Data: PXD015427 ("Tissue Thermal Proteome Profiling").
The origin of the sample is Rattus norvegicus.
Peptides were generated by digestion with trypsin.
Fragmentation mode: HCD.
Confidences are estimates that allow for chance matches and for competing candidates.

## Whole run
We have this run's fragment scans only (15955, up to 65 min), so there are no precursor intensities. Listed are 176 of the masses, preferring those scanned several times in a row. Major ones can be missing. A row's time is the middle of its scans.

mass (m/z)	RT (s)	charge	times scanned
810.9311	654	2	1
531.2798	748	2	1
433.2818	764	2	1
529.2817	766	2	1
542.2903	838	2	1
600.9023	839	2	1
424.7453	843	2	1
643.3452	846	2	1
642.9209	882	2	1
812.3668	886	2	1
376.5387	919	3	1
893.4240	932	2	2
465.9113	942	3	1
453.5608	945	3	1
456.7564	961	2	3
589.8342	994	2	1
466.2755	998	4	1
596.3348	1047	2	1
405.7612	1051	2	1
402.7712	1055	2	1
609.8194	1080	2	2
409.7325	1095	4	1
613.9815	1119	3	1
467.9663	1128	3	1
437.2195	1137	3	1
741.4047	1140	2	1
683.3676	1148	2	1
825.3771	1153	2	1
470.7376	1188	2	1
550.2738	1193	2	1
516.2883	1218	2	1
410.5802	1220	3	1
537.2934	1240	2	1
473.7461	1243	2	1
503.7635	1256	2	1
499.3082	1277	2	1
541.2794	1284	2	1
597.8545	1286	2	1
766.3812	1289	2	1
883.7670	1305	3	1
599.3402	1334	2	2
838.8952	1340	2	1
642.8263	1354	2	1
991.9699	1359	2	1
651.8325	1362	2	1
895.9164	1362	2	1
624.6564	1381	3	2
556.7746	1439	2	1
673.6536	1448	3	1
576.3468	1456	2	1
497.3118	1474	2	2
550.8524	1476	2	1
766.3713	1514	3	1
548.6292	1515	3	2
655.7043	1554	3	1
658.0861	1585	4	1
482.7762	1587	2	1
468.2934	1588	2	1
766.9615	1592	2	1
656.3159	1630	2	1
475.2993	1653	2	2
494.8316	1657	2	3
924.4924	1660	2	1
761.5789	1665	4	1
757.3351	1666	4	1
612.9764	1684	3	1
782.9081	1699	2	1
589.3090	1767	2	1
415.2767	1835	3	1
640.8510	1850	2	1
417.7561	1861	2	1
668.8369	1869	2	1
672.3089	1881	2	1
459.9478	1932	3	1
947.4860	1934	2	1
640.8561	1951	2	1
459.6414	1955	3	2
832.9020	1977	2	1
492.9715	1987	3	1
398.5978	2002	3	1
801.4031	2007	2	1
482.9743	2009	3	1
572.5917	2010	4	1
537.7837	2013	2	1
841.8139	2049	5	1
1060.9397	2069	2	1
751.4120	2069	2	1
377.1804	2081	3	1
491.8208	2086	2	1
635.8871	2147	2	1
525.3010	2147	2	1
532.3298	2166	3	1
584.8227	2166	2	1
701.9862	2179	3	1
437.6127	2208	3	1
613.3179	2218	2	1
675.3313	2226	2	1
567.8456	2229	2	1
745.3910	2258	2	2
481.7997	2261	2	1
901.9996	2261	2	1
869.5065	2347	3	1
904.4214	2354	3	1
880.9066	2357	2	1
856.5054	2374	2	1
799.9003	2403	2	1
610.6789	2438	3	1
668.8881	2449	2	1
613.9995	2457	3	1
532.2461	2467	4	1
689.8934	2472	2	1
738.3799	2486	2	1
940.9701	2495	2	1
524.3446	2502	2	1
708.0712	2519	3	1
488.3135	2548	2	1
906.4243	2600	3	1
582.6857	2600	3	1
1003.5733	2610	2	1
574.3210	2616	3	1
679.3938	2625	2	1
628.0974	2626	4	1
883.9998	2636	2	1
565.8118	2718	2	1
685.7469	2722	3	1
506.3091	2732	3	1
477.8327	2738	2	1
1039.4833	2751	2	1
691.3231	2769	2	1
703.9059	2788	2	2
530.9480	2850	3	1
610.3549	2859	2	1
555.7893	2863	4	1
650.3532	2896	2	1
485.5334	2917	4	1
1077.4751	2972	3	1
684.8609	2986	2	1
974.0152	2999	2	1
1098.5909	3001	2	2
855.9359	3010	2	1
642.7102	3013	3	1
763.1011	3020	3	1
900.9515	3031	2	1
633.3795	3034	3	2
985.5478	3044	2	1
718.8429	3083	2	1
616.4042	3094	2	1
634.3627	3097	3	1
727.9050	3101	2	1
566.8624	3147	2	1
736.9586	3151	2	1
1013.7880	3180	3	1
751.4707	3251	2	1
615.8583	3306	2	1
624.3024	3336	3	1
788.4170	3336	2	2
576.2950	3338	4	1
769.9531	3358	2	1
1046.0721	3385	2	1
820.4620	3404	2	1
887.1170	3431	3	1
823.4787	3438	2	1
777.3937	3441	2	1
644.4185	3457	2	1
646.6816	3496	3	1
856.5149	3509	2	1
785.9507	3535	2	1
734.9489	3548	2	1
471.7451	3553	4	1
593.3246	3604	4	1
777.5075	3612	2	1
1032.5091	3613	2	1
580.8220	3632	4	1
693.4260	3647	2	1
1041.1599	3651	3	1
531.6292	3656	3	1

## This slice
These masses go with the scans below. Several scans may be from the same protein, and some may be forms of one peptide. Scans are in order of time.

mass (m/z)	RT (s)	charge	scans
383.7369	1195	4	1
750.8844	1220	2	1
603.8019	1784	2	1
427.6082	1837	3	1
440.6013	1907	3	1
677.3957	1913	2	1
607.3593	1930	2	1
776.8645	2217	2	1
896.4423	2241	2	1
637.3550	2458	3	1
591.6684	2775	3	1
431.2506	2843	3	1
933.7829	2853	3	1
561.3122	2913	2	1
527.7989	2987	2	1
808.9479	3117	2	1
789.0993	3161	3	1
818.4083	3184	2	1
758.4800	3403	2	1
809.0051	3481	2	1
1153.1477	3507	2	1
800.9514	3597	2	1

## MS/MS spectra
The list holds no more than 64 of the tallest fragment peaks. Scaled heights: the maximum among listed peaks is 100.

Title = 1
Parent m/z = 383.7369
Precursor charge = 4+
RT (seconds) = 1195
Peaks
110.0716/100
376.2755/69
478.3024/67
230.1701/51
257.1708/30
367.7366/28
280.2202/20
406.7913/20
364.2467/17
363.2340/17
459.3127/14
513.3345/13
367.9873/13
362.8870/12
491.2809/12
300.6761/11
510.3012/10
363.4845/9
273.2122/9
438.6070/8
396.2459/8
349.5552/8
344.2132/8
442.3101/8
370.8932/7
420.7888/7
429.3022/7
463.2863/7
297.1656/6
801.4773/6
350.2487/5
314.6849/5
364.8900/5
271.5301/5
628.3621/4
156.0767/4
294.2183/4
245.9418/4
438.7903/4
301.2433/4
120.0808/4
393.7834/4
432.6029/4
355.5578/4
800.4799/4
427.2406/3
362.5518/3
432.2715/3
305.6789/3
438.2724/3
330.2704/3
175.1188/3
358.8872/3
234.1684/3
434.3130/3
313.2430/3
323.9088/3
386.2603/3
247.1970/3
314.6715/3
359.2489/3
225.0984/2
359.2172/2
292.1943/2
Interpreted peaks:
ion	m/z
y1	376.2755
y2	513.3345
y2^2	257.1708
y3	628.3621
y3^2	314.6849
b1^2	294.2183
b2^2	367.7366
b3^2	396.2459
b5^2	510.3012
y1-17	359.2489
y3-18^2	305.6789
immonium H	110.0716
whole tag	230.1701
Best match: [TMT6plex]-K[TMT6plex]M[Oxidation]GIDHK[TMT6plex] [0.99]
Source protein: RNA-splicing ligase RtcB homolog (Rtcb, Q6AYT3)

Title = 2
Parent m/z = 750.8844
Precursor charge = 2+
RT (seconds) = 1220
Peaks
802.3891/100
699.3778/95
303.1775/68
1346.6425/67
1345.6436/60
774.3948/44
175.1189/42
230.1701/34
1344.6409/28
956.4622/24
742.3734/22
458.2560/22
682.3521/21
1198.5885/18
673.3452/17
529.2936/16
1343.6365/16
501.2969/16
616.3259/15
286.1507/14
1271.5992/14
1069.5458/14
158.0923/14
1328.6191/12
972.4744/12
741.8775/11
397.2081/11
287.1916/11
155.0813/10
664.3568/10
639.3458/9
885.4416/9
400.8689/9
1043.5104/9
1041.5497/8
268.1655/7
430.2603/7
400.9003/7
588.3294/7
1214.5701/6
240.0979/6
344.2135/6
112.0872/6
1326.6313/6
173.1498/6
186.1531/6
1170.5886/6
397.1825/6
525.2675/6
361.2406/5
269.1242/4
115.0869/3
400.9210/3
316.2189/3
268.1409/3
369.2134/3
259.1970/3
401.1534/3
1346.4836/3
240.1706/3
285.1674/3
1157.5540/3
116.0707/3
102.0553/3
Interpreted peaks:
ion	m/z
y1	175.1189
y2	303.1775
y6	699.3778
y8	885.4416
y9	972.4744
y10	1043.5104
y11	1157.5540
y12	1214.5701
b1	287.1916
b2	344.2135
b3	458.2560
b4	529.2936
b5	616.3259
b6	673.3452
b7	802.3891
b9	956.4622
b10	1069.5458
b11	1198.5885
y1-17	158.0923
y2-18	285.1674
y2-17	286.1507
y6-17	682.3521
a1	259.1970
a2	316.2189
a3	430.2603
a4	501.2969
a5	588.3294
a7	774.3948
a10	1041.5497
a11	1170.5886
precursor-18^2	741.8775
precursor-17^2	742.3734
int. PG	155.0813
int. PGL	268.1655
int. EPGL	397.2081
int. PGLEQ	525.2675
immonium E	102.0553
immonium R-17	112.0872
whole tag	230.1701
Best match: [TMT6plex]-GGNASGEPGLEQR [0.99]
Source protein: Lysine-specific demethylase (Kdm3b, A0A8I5ZXX2)

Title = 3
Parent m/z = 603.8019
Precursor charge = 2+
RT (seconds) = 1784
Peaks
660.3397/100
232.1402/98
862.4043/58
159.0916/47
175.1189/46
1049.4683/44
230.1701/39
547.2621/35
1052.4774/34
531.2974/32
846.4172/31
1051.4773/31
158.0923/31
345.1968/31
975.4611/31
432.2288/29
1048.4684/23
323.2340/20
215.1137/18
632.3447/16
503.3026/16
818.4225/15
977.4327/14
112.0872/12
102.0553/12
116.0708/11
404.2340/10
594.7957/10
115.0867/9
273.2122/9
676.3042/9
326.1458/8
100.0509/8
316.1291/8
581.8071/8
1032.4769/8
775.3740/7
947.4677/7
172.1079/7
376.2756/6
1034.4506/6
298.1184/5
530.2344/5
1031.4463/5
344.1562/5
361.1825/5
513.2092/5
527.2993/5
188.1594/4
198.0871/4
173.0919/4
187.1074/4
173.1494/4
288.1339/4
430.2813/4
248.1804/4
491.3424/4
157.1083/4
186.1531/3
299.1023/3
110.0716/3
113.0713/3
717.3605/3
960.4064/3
Interpreted peaks:
ion	m/z
y1	175.1189
y2	232.1402
y3	361.1825
y4	547.2621
y5	676.3042
y6	775.3740
y7	862.4043
b1	345.1968
b2	432.2288
b3	531.2974
b4	660.3397
b5	846.4172
b6	975.4611
b7	1032.4769
y1-18	157.1083
y1-17	158.0923
y2-17	215.1137
y3-17	344.1562
y4-17	530.2344
a2	404.2340
a3	503.3026
a4	632.3447
a5	818.4225
a6	947.4677
precursor-18^2	594.7957
int. SV	187.1074
int. EW-28	288.1339
int. EW-18	298.1184
int. EW	316.1291
immonium E	102.0553
immonium R-17	112.0872
immonium W	159.0916
whole tag	230.1701
Best match: [TMT6plex]-DSVEWEGR [0.99]
Source protein: Elongator complex protein 5 (Elp5, B0BMU7)

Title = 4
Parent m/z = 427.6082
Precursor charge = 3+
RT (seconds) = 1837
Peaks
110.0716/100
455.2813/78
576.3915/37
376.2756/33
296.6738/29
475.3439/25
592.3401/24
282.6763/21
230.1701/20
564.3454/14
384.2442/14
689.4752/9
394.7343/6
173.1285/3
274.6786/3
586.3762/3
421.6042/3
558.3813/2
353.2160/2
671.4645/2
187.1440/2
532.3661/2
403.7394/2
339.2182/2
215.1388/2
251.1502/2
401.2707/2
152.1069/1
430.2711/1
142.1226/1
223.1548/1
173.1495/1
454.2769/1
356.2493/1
Interpreted peaks: none made
Best match: no peptide assigned

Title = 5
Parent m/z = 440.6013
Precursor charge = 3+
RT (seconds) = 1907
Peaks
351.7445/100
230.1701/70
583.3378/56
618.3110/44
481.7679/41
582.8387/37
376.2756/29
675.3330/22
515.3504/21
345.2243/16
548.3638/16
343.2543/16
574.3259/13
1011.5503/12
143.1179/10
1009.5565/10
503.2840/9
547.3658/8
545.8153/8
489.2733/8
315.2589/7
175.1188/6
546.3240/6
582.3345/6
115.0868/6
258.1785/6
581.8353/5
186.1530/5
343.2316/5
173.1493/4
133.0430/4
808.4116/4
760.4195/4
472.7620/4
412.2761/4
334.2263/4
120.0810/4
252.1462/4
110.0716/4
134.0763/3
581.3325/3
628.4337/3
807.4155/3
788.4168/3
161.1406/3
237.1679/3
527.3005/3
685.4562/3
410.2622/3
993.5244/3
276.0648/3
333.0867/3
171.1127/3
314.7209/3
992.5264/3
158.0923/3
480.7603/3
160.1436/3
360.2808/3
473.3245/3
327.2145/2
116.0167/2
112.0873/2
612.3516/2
Interpreted peaks:
ion	m/z
y1	376.2756
y4^2	351.7445
y6^2	489.2733
b1	343.2543
b2	503.2840
b3	618.3110
b4	675.3330
b5	788.4168
b6^2	472.7620
y2-17	515.3504
y2-17^2	258.1785
y3-17	628.4337
y3-17^2	314.7209
y4-17	685.4562
y4-17^2	343.2316
y6-17^2	480.7603
a1	315.2589
a5	760.4195
int. GL-28	143.1179
int. GL	171.1127
int. C[Carbamidomethyl]D	276.0648
int. GLR	327.2145
int. C[Carbamidomethyl]DG	333.0867
immonium R-17	112.0873
immonium C(cam)	133.0430
whole tag	230.1701
Best match: [TMT6plex]-IC[Carbamidomethyl]DGLRK[TMT6plex] [0.99]
Source protein: Tumor necrosis factor alpha-induced protein 8-like protein 2 (Tnfaip8l2, Q6AYJ8)

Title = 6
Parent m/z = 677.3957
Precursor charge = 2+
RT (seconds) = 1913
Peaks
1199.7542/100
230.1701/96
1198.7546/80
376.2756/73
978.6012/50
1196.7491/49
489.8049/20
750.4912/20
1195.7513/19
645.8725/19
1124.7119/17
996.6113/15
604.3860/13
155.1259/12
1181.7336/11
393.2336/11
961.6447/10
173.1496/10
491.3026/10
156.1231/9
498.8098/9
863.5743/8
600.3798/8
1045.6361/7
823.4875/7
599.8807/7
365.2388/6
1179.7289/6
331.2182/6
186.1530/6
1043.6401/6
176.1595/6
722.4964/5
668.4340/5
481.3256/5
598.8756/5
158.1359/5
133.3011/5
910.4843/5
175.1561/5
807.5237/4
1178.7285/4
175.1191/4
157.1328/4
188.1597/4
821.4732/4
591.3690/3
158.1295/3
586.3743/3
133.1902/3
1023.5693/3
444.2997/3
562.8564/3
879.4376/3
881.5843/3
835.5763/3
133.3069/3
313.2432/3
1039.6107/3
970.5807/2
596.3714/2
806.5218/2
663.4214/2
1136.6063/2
Interpreted peaks:
ion	m/z
y1	376.2756
y4	663.4214
y6	910.4843
y7	1023.5693
b1	331.2182
b2	444.2997
b6	879.4376
whole tag	230.1701
Best match: [TMT6plex]-TLSC[Carbamidomethyl]TSVK[TMT6plex] [0.90]
Source protein: Resistin-like gamma (Retnlg, G3V686)

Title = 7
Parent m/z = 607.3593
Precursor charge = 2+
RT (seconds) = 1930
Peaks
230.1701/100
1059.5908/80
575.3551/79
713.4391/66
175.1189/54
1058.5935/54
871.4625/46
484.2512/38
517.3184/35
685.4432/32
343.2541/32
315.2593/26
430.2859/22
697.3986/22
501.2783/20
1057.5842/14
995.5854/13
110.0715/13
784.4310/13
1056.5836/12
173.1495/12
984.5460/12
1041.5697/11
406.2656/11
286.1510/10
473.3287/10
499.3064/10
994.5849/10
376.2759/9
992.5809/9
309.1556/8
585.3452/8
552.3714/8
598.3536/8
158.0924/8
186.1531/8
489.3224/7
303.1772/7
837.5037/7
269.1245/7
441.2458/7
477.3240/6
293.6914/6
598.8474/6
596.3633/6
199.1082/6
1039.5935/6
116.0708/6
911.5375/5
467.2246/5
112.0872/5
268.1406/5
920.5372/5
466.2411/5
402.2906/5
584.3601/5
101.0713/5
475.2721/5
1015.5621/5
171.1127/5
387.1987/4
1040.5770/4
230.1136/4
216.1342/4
Interpreted peaks:
ion	m/z
y1	175.1189
y2	303.1772
y4	501.2783
y6	697.3986
y7	784.4310
y8	871.4625
b1	343.2541
b2	430.2859
b3	517.3184
b5	713.4391
b7	911.5375
b8	1039.5935
y1-17	158.0924
y2-17	286.1510
y3-17	387.1987
y4-17	484.2512
b3-18	499.3064
b4-18	596.3633
a1	315.2593
a2	402.2906
a3	489.3224
a5	685.4432
precursor-18^2	598.3536
precursor-17^2	598.8474
int. PT-28	171.1127
int. PT	199.1082
int. TQ	230.1136
immonium Q	101.0713
immonium R-17	112.0872
whole tag	230.1701
Best match: [TMT6plex]-LSSPVPTQR [0.99]
Source protein: MICAL-like protein 2 (Micall2, D3ZEN0)

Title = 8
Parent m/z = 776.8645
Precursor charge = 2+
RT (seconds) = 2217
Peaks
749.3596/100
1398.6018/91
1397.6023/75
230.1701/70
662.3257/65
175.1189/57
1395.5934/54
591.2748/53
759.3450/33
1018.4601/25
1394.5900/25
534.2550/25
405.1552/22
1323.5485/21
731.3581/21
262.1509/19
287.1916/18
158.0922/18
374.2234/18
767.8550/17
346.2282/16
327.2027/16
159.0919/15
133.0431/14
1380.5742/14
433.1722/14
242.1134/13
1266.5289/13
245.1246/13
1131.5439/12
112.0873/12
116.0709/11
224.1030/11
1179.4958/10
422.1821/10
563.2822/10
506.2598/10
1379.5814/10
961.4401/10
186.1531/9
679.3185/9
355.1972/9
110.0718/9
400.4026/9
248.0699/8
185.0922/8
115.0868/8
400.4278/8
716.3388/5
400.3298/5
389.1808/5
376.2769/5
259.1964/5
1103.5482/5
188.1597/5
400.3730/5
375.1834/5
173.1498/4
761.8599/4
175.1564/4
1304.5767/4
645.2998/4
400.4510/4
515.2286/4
Interpreted peaks:
ion	m/z
y1	175.1189
y2	262.1509
y3	422.1821
y6	679.3185
y10	1179.4958
y11	1266.5289
b1	287.1916
b2	374.2234
b3	534.2550
b4	591.2748
b7	961.4401
b8	1018.4601
b9	1131.5439
y1-17	158.0922
y2-17	245.1246
y3-17	405.1552
b5-18	759.3450
a1	259.1964
a2	346.2282
a3	506.2598
a4	563.2822
a9	1103.5482
precursor-18^2	767.8550
int. PSG-18	224.1030
int. PSG	242.1134
int. PSGL	355.1972
int. PSGLC[Carbamidomethyl]	515.2286
immonium R-17	112.0873
immonium C(cam)	133.0431
immonium W	159.0919
whole tag	230.1701
Best match: [TMT6plex]-GSC[Carbamidomethyl]GWPSGLC[Carbamidomethyl]SR [0.99]
Source protein: Multimerin-1 (Mmrn1, D4A3E0)

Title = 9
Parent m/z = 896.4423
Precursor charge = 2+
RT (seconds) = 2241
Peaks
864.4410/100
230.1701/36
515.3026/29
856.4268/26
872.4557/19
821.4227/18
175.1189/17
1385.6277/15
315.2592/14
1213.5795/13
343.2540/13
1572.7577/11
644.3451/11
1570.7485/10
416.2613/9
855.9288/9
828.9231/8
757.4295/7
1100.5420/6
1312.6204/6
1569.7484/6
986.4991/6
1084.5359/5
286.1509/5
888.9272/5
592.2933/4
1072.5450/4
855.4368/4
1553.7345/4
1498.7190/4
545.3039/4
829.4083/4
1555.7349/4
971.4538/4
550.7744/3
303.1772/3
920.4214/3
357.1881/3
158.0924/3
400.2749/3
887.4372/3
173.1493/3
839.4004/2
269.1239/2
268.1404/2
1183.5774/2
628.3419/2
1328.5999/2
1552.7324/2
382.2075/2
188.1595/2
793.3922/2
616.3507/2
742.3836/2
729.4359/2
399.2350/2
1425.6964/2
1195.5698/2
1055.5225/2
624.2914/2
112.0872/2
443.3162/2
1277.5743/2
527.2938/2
Interpreted peaks:
ion	m/z
y1	175.1189
y2	303.1772
y3	416.2613
y4	545.3039
y7	920.4214
y10	1277.5743
b1	343.2540
b2	400.2749
b3	515.3026
b4	644.3451
b5	757.4295
b6	872.4557
b7	986.4991
b8	1100.5420
y1-17	158.0924
y2-17	286.1509
y3-17	399.2350
y4-18	527.2938
y5-64	628.3419
y6-64	742.3836
y7-64	856.4268
y8-64	971.4538
y9-64	1084.5359
y10-64	1213.5795
y11-64	1328.5999
y12-64	1385.6277
b9-64	1183.5774
b10-64	1312.6204
b11-64	1425.6964
a1	315.2592
a4	616.3507
a5	729.4359
a8	1072.5450
precursor-64^2	864.4410
precursor-18^2	887.4372
immonium R-17	112.0872
whole tag	230.1701
Best match: [TMT6plex]-IGDELDNNM[Oxidation]ELQR [0.99]
Source protein: Apoptosis regulator BAX (rCG_54570, A6JB36)

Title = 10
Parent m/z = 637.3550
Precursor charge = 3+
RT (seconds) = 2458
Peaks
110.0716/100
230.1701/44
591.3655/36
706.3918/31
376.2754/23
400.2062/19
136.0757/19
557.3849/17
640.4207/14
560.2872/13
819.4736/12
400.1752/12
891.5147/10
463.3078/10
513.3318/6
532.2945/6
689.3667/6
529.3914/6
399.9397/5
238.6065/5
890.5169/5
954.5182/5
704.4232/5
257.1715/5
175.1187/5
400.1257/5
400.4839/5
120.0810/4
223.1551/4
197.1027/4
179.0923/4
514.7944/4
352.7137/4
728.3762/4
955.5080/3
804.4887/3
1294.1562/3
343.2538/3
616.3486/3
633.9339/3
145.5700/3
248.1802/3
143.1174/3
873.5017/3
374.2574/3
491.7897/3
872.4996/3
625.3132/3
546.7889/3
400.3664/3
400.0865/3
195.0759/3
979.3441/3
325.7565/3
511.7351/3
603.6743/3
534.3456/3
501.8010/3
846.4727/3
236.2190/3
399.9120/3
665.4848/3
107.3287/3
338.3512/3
Interpreted peaks:
ion	m/z
y1	376.2754
y2	463.3078
y3	534.3456
y4	591.3655
y5	706.3918
y6	819.4736
b1	343.2538
b3	557.3849
b4	704.4232
b6	954.5182
y2-18^2	223.1551
y5-17	689.3667
b4-64	640.4207
b6-64	890.5169
a3	529.3914
immonium H	110.0716
immonium Y	136.0757
whole tag	230.1701
Best match: [TMT6plex]-LTIM[Oxidation]YSHIN[Deamidated]GASK[TMT6plex] [0.90]
Source protein: E3 ubiquitin/ISG15 ligase TRIM25 (Trim25, Q6P7B3)

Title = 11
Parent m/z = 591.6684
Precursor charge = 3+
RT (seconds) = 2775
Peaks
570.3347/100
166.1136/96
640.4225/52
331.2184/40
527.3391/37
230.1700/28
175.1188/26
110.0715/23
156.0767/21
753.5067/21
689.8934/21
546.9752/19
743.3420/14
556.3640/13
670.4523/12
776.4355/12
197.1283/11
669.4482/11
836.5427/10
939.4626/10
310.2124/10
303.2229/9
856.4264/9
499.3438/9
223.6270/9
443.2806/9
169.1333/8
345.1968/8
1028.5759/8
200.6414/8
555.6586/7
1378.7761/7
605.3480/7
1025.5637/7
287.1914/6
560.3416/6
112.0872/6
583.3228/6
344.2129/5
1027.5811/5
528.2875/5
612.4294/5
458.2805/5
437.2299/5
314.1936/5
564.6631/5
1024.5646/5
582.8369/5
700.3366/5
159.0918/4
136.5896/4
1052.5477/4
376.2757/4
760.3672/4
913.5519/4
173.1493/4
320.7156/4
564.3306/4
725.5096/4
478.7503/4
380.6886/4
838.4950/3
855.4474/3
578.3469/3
Interpreted peaks:
ion	m/z
y1	175.1188
y2^2	166.1136
y3^2	223.6270
y6	760.3672
y6^2	380.6886
y7^2	437.2299
b1	331.2184
b3	527.3391
b4	640.4225
b5	753.5067
y2-17	314.1936
y6-17	743.3420
y7-18	855.4474
y7-17	856.4264
y12-64	1378.7761
b6-64	836.5427
a1	303.2229
a3	499.3438
a4	612.4294
a5	725.5096
precursor-64^3	570.3347
int. PV-28	169.1333
int. PV	197.1283
int. PVL	310.2124
immonium R-17	112.0872
whole tag	230.1700
Best match: [TMT6plex]-TPVLLM[Oxidation]LGQEDRR [0.99]
Source protein: Acylamino-acid-releasing enzyme (Apeh, P13676)

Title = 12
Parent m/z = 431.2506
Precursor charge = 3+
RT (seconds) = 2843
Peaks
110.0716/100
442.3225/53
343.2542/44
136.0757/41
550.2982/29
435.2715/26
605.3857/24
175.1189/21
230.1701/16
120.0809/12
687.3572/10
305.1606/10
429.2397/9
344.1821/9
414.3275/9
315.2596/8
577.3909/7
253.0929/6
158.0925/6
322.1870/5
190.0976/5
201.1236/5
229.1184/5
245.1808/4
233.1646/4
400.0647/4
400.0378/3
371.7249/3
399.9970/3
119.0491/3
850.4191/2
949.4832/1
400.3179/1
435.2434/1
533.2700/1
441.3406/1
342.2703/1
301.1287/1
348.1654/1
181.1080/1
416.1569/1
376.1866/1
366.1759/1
Interpreted peaks:
ion	m/z
y1	175.1189
y2	322.1870
y3	435.2715
y4	550.2982
y5	687.3572
y5^2	344.1821
y6	850.4191
y7	949.4832
b1	343.2542
b2	442.3225
b3	605.3857
b4^2	371.7249
b5^2	429.2397
y1-17	158.0925
y2-17	305.1606
y4-17	533.2700
a1	315.2596
a2	414.3275
a3	577.3909
int. DL-28	201.1236
int. DL	229.1184
int. HD	253.0929
int. YH	301.1287
int. HDL	366.1759
int. DLF	376.1866
int. YHD	416.1569
immonium H	110.0716
immonium F	120.0809
immonium Y	136.0757
whole tag	230.1701
Best match: [TMT6plex]-LVYHDLFR [0.99]
Source protein: Elongator complex protein 5 (Elp5, B0BMU7)

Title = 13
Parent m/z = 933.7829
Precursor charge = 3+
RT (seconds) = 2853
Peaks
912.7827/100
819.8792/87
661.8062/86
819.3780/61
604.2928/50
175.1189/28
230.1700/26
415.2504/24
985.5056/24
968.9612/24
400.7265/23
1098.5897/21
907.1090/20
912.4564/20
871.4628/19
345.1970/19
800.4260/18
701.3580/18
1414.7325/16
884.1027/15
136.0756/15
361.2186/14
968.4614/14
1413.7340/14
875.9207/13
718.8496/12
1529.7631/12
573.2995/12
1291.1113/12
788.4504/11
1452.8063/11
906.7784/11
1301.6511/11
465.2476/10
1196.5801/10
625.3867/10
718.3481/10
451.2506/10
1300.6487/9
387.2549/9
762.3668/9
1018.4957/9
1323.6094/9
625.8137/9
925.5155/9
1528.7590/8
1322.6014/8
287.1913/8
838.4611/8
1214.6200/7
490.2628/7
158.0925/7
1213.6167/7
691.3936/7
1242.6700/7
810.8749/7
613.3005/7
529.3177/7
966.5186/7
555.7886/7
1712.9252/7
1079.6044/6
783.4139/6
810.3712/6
Interpreted peaks:
ion	m/z
y1	175.1189
y3	361.2186
y4	490.2628
b1	345.1970
b3	529.3177
b5^2	400.7265
b6^2	465.2476
b8^2	604.2928
b9	1322.6014
b9^2	661.8062
b10^2	718.3481
b12^2	819.3780
b13^2	875.9207
b15^2	968.4614
y1-17	158.0925
y5-64	573.2995
y6-64	701.3580
y7-64	800.4260
y8-64	871.4628
y9-64	985.5056
y10-64	1098.5897
y11-64	1213.6167
y12-64	1300.6487
y13-64	1413.7340
y14-64	1528.7590
b5-17	783.4139
b6-17	912.4564
b12-18^2	810.3712
immonium Y	136.0756
whole tag	230.1700
b10^2 isotope	718.8496
b12-18^2 isotope	810.8749
b12^2 isotope	819.8792
b15^2 isotope	968.9612
y11-64 isotope	1214.6200
y12-64 isotope	1301.6511
b9 isotope	1323.6094
y13-64 isotope	1414.7325
y14-64 isotope	1529.7631
Best match: [TMT6plex]-DALRDEYDDLSDLNAVQM[Oxidation]ESVR [0.99]
Source protein: Membrane-associated progesterone receptor component 2 (Pgrmc2, Q5XIU9)

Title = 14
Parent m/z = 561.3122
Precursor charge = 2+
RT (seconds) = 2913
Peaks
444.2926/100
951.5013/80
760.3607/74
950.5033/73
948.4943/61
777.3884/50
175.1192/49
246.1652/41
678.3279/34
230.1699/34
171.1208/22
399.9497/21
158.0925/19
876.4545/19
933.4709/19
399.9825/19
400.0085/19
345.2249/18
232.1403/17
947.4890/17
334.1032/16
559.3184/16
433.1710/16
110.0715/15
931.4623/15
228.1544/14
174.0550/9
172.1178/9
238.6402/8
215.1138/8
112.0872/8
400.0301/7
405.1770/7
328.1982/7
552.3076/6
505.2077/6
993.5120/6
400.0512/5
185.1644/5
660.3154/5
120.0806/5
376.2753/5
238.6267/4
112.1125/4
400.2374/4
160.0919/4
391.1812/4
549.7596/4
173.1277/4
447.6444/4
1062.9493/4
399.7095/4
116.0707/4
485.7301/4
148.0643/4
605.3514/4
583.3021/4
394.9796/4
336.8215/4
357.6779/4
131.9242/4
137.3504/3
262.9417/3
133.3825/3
Interpreted peaks: none made
Best match: no peptide assigned

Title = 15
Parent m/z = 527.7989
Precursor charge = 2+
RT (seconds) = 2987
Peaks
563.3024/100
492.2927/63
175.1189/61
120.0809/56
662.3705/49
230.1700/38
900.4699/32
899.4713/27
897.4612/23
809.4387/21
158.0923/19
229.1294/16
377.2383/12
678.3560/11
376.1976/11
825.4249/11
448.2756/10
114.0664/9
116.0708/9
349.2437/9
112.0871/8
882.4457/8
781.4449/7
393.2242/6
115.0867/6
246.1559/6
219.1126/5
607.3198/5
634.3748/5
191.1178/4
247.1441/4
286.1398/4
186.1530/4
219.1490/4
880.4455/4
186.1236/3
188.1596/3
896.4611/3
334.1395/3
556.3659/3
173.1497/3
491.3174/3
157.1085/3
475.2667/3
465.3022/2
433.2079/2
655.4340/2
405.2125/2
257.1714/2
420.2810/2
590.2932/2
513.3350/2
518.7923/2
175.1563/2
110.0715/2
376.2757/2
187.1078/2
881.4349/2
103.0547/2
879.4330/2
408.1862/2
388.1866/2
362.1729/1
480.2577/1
Interpreted peaks:
ion	m/z
y1	175.1189
y2	246.1559
y3	393.2242
y4	492.2927
y5	607.3198
y6	678.3560
b1	377.2383
b2	448.2756
b3	563.3024
b4	662.3705
b5	809.4387
y1-18	157.1085
y1-17	158.0923
y2-17	229.1294
y3-17	376.1976
y4-17	475.2667
y5-17	590.2932
a1	349.2437
a2	420.2810
a4	634.3748
a5	781.4449
precursor-18^2	518.7923
int. FA-28	191.1178
int. FA	219.1126
int. VF-28	219.1490
int. VF	247.1441
int. ADV	286.1398
int. DVF	362.1729
int. ADVF	433.2079
immonium R-17	112.0871
immonium F	120.0809
whole tag	230.1700
Best match: [TMT6plex]-FADVFAR [0.99]
Source protein: Alpha-methylacyl-CoA racemase (Amacr, P70473)

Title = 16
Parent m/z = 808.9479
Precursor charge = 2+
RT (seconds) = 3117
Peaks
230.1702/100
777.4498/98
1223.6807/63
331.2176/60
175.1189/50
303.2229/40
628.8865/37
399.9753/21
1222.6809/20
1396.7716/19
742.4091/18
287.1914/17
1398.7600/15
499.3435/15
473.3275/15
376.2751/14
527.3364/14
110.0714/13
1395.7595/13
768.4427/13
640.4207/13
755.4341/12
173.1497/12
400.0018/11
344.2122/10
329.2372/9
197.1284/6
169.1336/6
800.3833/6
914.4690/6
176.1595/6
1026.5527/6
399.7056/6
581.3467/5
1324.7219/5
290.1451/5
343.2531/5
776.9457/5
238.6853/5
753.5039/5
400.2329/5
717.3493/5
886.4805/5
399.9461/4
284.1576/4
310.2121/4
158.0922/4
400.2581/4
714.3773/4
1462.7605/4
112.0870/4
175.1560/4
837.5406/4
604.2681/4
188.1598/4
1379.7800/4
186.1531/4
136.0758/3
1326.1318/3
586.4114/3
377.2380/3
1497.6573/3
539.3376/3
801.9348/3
Compared with scan 11, the neutral mass is about 156.10 Da lighter. Recurring here: scan 11's b1, b3, b4, b5 and y1. Moved by the same mass: scan 11's y6 to 604.2681 (y5 here).
Interpreted peaks:
ion	m/z
y1	175.1189
y2	290.1451
y5	604.2681
y6	717.3493
b1	331.2176
b3	527.3364
b4	640.4207
b5	753.5039
y1-17	158.0922
y7-64	800.3833
y9-64	1026.5527
y11-64	1222.6809
a1	303.2229
a3	499.3435
precursor-64^2	776.9457
int. PVL	310.2121
immonium R-17	112.0870
whole tag	230.1702
Best match: [TMT6plex]-TPVLLM[Oxidation]LGQEDR [0.99]
Source protein: Acylamino-acid-releasing enzyme (Apeh, P13676)

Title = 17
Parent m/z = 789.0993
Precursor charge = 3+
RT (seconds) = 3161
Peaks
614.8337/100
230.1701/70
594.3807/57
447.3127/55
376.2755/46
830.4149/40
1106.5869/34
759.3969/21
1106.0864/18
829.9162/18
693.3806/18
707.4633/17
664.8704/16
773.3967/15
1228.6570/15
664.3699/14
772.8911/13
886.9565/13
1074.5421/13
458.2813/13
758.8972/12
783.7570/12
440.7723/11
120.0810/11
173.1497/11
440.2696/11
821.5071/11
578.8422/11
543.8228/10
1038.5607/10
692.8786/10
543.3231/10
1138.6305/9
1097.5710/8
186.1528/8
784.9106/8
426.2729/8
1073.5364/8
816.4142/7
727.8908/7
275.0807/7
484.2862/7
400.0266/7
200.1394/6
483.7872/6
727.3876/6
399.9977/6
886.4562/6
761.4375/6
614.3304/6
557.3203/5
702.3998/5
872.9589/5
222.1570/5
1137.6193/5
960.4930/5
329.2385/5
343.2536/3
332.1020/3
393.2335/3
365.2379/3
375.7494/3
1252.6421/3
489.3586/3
Interpreted peaks:
ion	m/z
y1	376.2755
y2	447.3127
y3	594.3807
y4	707.4633
y5	821.5071
y7	1038.5607
y8	1137.6193
b1	393.2335
b2^2	375.7494
b3^2	440.2696
b4^2	483.7872
b5^2	557.3203
b6	1228.6570
b6^2	614.8337
b7^2	664.3699
b8^2	692.8786
b9^2	772.8911
b10^2	829.9162
b11^2	886.4562
a1	365.2379
int. C[Carbamidomethyl]N	275.0807
int. GC[Carbamidomethyl]N	332.1020
immonium F	120.0810
whole tag	230.1701
b3^2 isotope	440.7723
b4^2 isotope	484.2862
b7^2 isotope	664.8704
b9^2 isotope	773.3967
Best match: [TMT6plex]-YK[TMT6plex]ESFDVGC[Carbamidomethyl]NLFAK[TMT6plex] [0.99]
Source protein: Chloride intracellular channel protein 2 (Clic2, Q5M883)

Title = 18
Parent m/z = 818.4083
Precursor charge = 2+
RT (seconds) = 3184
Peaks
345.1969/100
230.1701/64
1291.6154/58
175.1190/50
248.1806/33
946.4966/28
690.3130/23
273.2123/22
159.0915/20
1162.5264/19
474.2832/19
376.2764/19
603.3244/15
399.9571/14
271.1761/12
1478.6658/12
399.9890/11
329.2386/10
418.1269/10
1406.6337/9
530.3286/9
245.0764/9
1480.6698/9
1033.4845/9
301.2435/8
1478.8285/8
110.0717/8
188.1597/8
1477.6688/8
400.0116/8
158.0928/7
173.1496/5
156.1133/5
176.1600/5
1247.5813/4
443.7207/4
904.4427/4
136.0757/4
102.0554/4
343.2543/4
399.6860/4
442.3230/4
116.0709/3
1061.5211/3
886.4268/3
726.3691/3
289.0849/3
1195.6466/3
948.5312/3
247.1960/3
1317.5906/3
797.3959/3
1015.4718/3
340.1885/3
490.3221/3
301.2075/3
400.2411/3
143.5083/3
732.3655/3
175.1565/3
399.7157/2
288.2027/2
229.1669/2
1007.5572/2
Interpreted peaks:
ion	m/z
y1	175.1190
y2	288.2027
y3	474.2832
y4	603.3244
y5	732.3655
y7	946.4966
y8	1061.5211
y10	1291.6154
b1	345.1969
b4	690.3130
b6	904.4427
b7	1033.4845
b8	1162.5264
y1-17	158.0928
y2-17	271.1761
b6-18	886.4268
b7-18	1015.4718
int. ED	245.0764
immonium E	102.0554
immonium W	159.0915
whole tag	230.1701
Best match: [TMT6plex]-N[Deamidated]TEDLTEEWLR [0.99]
Source protein: Glia maturation factor beta (Gmfb, Q63228)

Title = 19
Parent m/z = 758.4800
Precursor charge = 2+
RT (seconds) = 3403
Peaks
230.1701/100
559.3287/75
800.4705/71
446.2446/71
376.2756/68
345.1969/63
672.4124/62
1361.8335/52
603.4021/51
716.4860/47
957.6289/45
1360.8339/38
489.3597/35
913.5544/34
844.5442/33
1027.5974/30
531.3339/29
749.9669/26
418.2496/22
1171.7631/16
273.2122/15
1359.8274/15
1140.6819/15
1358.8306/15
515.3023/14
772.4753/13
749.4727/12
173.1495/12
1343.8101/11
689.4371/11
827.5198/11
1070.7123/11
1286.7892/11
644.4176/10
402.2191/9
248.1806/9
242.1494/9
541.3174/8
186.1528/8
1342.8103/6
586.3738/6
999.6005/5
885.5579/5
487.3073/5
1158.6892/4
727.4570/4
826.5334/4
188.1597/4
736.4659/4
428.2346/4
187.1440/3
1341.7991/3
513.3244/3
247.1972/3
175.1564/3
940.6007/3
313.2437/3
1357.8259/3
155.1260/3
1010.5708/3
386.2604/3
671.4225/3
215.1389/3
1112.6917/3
Interpreted peaks:
ion	m/z
y1	376.2756
y2	489.3597
y3	603.4021
y4	716.4860
y5	844.5442
y6	957.6289
y7	1070.7123
y8	1171.7631
b1	345.1969
b2	446.2446
b3	559.3287
b4	672.4124
b5	800.4705
b6	913.5544
b7	1027.5974
b8	1140.6819
y5-17	827.5198
y6-17	940.6007
b2-18	428.2346
b3-18	541.3174
b7-17	1010.5708
a2	418.2496
a3	531.3339
a4	644.4176
a5	772.4753
a6	885.5579
a7	999.6005
a8	1112.6917
precursor-18^2	749.4727
precursor-17^2	749.9669
int. TI-28	187.1440
int. TI	215.1389
int. LQ	242.1494
whole tag	230.1701
Best match: [TMT6plex]-DTILQLNLK[TMT6plex] [0.99]
Source protein: Guanine nucleotide-binding protein G(q) subunit alpha (Gnaq, P82471) (or a close relative)

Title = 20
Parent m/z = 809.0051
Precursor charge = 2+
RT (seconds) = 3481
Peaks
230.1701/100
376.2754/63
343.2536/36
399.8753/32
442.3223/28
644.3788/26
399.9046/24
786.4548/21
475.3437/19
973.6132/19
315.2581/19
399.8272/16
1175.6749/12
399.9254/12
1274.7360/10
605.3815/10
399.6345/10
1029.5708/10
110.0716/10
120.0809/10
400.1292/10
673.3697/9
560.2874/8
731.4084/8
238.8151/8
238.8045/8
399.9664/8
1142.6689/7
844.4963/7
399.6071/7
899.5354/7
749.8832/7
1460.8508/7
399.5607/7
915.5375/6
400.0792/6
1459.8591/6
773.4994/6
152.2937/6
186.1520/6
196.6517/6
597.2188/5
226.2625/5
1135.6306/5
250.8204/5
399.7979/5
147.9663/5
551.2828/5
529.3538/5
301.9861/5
Interpreted peaks:
ion	m/z
y1	376.2754
y2	475.3437
y5	773.4994
y7	973.6132
y9	1175.6749
y10	1274.7360
b1	343.2536
b2	442.3223
b3	529.3538
b4	644.3788
b5	731.4084
b6	844.4963
b7	915.5375
b8	1029.5708
b9	1142.6689
a1	315.2581
whole tag	230.1701
Best match: [TMT6plex]-LVSDSLANIVK[TMT6plex] [0.99]
Source protein: Multimerin-1 (Mmrn1, D4A3E0)

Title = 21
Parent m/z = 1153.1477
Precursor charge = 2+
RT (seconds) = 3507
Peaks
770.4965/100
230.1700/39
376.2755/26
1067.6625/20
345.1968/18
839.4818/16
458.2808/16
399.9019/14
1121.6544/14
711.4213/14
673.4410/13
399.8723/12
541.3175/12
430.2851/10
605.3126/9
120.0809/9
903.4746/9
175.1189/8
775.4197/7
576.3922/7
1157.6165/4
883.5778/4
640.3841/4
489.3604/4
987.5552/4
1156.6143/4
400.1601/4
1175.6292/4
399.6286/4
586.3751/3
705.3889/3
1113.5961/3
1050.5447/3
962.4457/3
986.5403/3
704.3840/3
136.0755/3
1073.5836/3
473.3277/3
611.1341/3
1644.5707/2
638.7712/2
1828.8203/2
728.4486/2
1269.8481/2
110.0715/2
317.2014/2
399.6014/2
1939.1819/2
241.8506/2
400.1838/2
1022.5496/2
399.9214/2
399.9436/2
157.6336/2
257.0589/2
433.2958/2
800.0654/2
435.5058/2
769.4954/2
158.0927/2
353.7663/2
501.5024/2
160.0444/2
Interpreted peaks:
ion	m/z
y1	376.2755
y2	489.3604
y3	576.3922
y4	673.4410
y5	770.4965
y6	883.5778
y8	1067.6625
b1	345.1968
b2	458.2808
b3	605.3126
b4	704.3840
b5	775.4197
b6	903.4746
b7	1050.5447
b3-64	541.3175
b4-64	640.3841
b5-64	711.4213
b6-64	839.4818
b8-64	1073.5836
a1	317.2014
a2	430.2851
a7	1022.5496
immonium F	120.0809
whole tag	230.1700
Best match: [TMT6plex]-DLM[Oxidation]VAQFSTPSLPPSLK[TMT6plex] [0.99]
Source protein: Acylamino-acid-releasing enzyme (Apeh, P13676)

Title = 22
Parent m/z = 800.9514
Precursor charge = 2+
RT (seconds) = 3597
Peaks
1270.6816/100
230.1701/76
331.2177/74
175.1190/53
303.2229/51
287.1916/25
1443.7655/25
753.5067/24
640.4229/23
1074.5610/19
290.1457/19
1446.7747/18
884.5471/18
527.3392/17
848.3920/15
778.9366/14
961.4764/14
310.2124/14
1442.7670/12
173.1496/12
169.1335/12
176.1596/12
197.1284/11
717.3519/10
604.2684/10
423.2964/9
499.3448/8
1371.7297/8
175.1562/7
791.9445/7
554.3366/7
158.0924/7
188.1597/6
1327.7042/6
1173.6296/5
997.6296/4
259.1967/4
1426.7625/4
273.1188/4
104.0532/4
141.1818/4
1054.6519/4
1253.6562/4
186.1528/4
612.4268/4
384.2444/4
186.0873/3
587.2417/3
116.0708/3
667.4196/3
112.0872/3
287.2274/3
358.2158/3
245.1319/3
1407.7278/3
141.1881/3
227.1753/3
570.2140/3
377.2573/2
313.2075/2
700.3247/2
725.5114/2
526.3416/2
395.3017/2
Against scan 16, this peptide measures about 15.99 Da lighter. The peaks in common include scan 16's b1, b3, b4, b5, y1, y2, y5 and y6.
Interpreted peaks:
ion	m/z
y1	175.1190
y2	290.1457
y5	604.2684
y6	717.3519
y7	848.3920
y8	961.4764
y9	1074.5610
y10	1173.6296
y11	1270.6816
b1	331.2177
b3	527.3392
b4	640.4229
b5	753.5067
b6	884.5471
b7	997.6296
b8	1054.6519
y1-17	158.0924
y2-17	273.1188
y5-17	587.2417
y6-17	700.3247
y11-17	1253.6562
a1	303.2229
a3	499.3448
a4	612.4268
a5	725.5114
precursor-18^2	791.9445
int. PV-28	169.1335
int. GQ	186.0873
int. PV	197.1284
int. LL	227.1753
int. LM	245.1319
int. PVL	310.2124
int. LLM	358.2158
int. PVLL	423.2964
int. PVLLM	554.3366
int. PVLLML	667.4196
immonium M	104.0532
immonium R-17	112.0872
whole tag	230.1701
Best match: [TMT6plex]-TPVLLMLGQEDR [0.99]
Source protein: Acylamino-acid-releasing enzyme (Apeh, P13676)

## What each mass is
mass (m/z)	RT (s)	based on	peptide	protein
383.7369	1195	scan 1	[TMT6plex]-K[TMT6plex]M[Oxidation]GIDHK[TMT6plex]	Rtcb
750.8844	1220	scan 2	[TMT6plex]-GGNASGEPGLEQR	Kdm3b
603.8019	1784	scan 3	[TMT6plex]-DSVEWEGR	Elp5
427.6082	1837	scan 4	unknown	-
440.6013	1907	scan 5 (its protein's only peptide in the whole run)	[TMT6plex]-IC[Carbamidomethyl]DGLRK[TMT6plex]	Tnfaip8l2 (rests on one peptide)
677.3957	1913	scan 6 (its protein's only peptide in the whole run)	[TMT6plex]-TLSC[Carbamidomethyl]TSVK[TMT6plex]	Retnlg (rests on one peptide)
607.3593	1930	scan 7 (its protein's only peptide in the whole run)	[TMT6plex]-LSSPVPTQR	Micall2 (rests on one peptide)
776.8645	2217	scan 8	[TMT6plex]-GSC[Carbamidomethyl]GWPSGLC[Carbamidomethyl]SR	Mmrn1
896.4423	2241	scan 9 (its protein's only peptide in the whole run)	[TMT6plex]-IGDELDNNM[Oxidation]ELQR	Apoptosis regulator BAX (A6JB36) (rests on one peptide)
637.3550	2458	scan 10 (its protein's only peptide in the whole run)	[TMT6plex]-LTIM[Oxidation]YSHIN[Deamidated]GASK[TMT6plex]	Trim25 (rests on one peptide)
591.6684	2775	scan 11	[TMT6plex]-TPVLLM[Oxidation]LGQEDRR	Apeh
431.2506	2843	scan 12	[TMT6plex]-LVYHDLFR	Elp5
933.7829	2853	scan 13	[TMT6plex]-DALRDEYDDLSDLNAVQM[Oxidation]ESVR	Pgrmc2
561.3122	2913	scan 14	unknown	-
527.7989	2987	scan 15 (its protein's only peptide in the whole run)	[TMT6plex]-FADVFAR	Amacr (rests on one peptide)
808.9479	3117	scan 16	[TMT6plex]-TPVLLM[Oxidation]LGQEDR	Apeh
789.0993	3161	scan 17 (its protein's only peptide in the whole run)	[TMT6plex]-YK[TMT6plex]ESFDVGC[Carbamidomethyl]NLFAK[TMT6plex]	Clic2 (rests on one peptide)
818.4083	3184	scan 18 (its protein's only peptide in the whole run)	[TMT6plex]-N[Deamidated]TEDLTEEWLR	Gmfb (rests on one peptide)
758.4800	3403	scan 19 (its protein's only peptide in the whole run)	[TMT6plex]-DTILQLNLK[TMT6plex]	Gnaq (or a close relative) (rests on one peptide)
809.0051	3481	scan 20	[TMT6plex]-LVSDSLANIVK[TMT6plex]	Mmrn1
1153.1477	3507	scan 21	[TMT6plex]-DLM[Oxidation]VAQFSTPSLPPSLK[TMT6plex]	Apeh
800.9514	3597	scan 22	[TMT6plex]-TPVLLMLGQEDR	Apeh

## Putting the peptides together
- Scans 3 and 12: 2 peptides of Elongator complex protein 5 (Elp5, B0BMU7). These scans cover residues 34-41 and 82-89 of its 320 residues.
- Scans 8 and 20: 2 peptides of Multimerin-1 (Mmrn1, D4A3E0). These scans cover residues 222-233 and 971-981 of its 1210 residues.
- Scans 11, 16, 21 and 22: 3 peptides of Acylamino-acid-releasing enzyme (Apeh, P13676). These scans cover residues 418-434 and 665-677 of its 732 residues.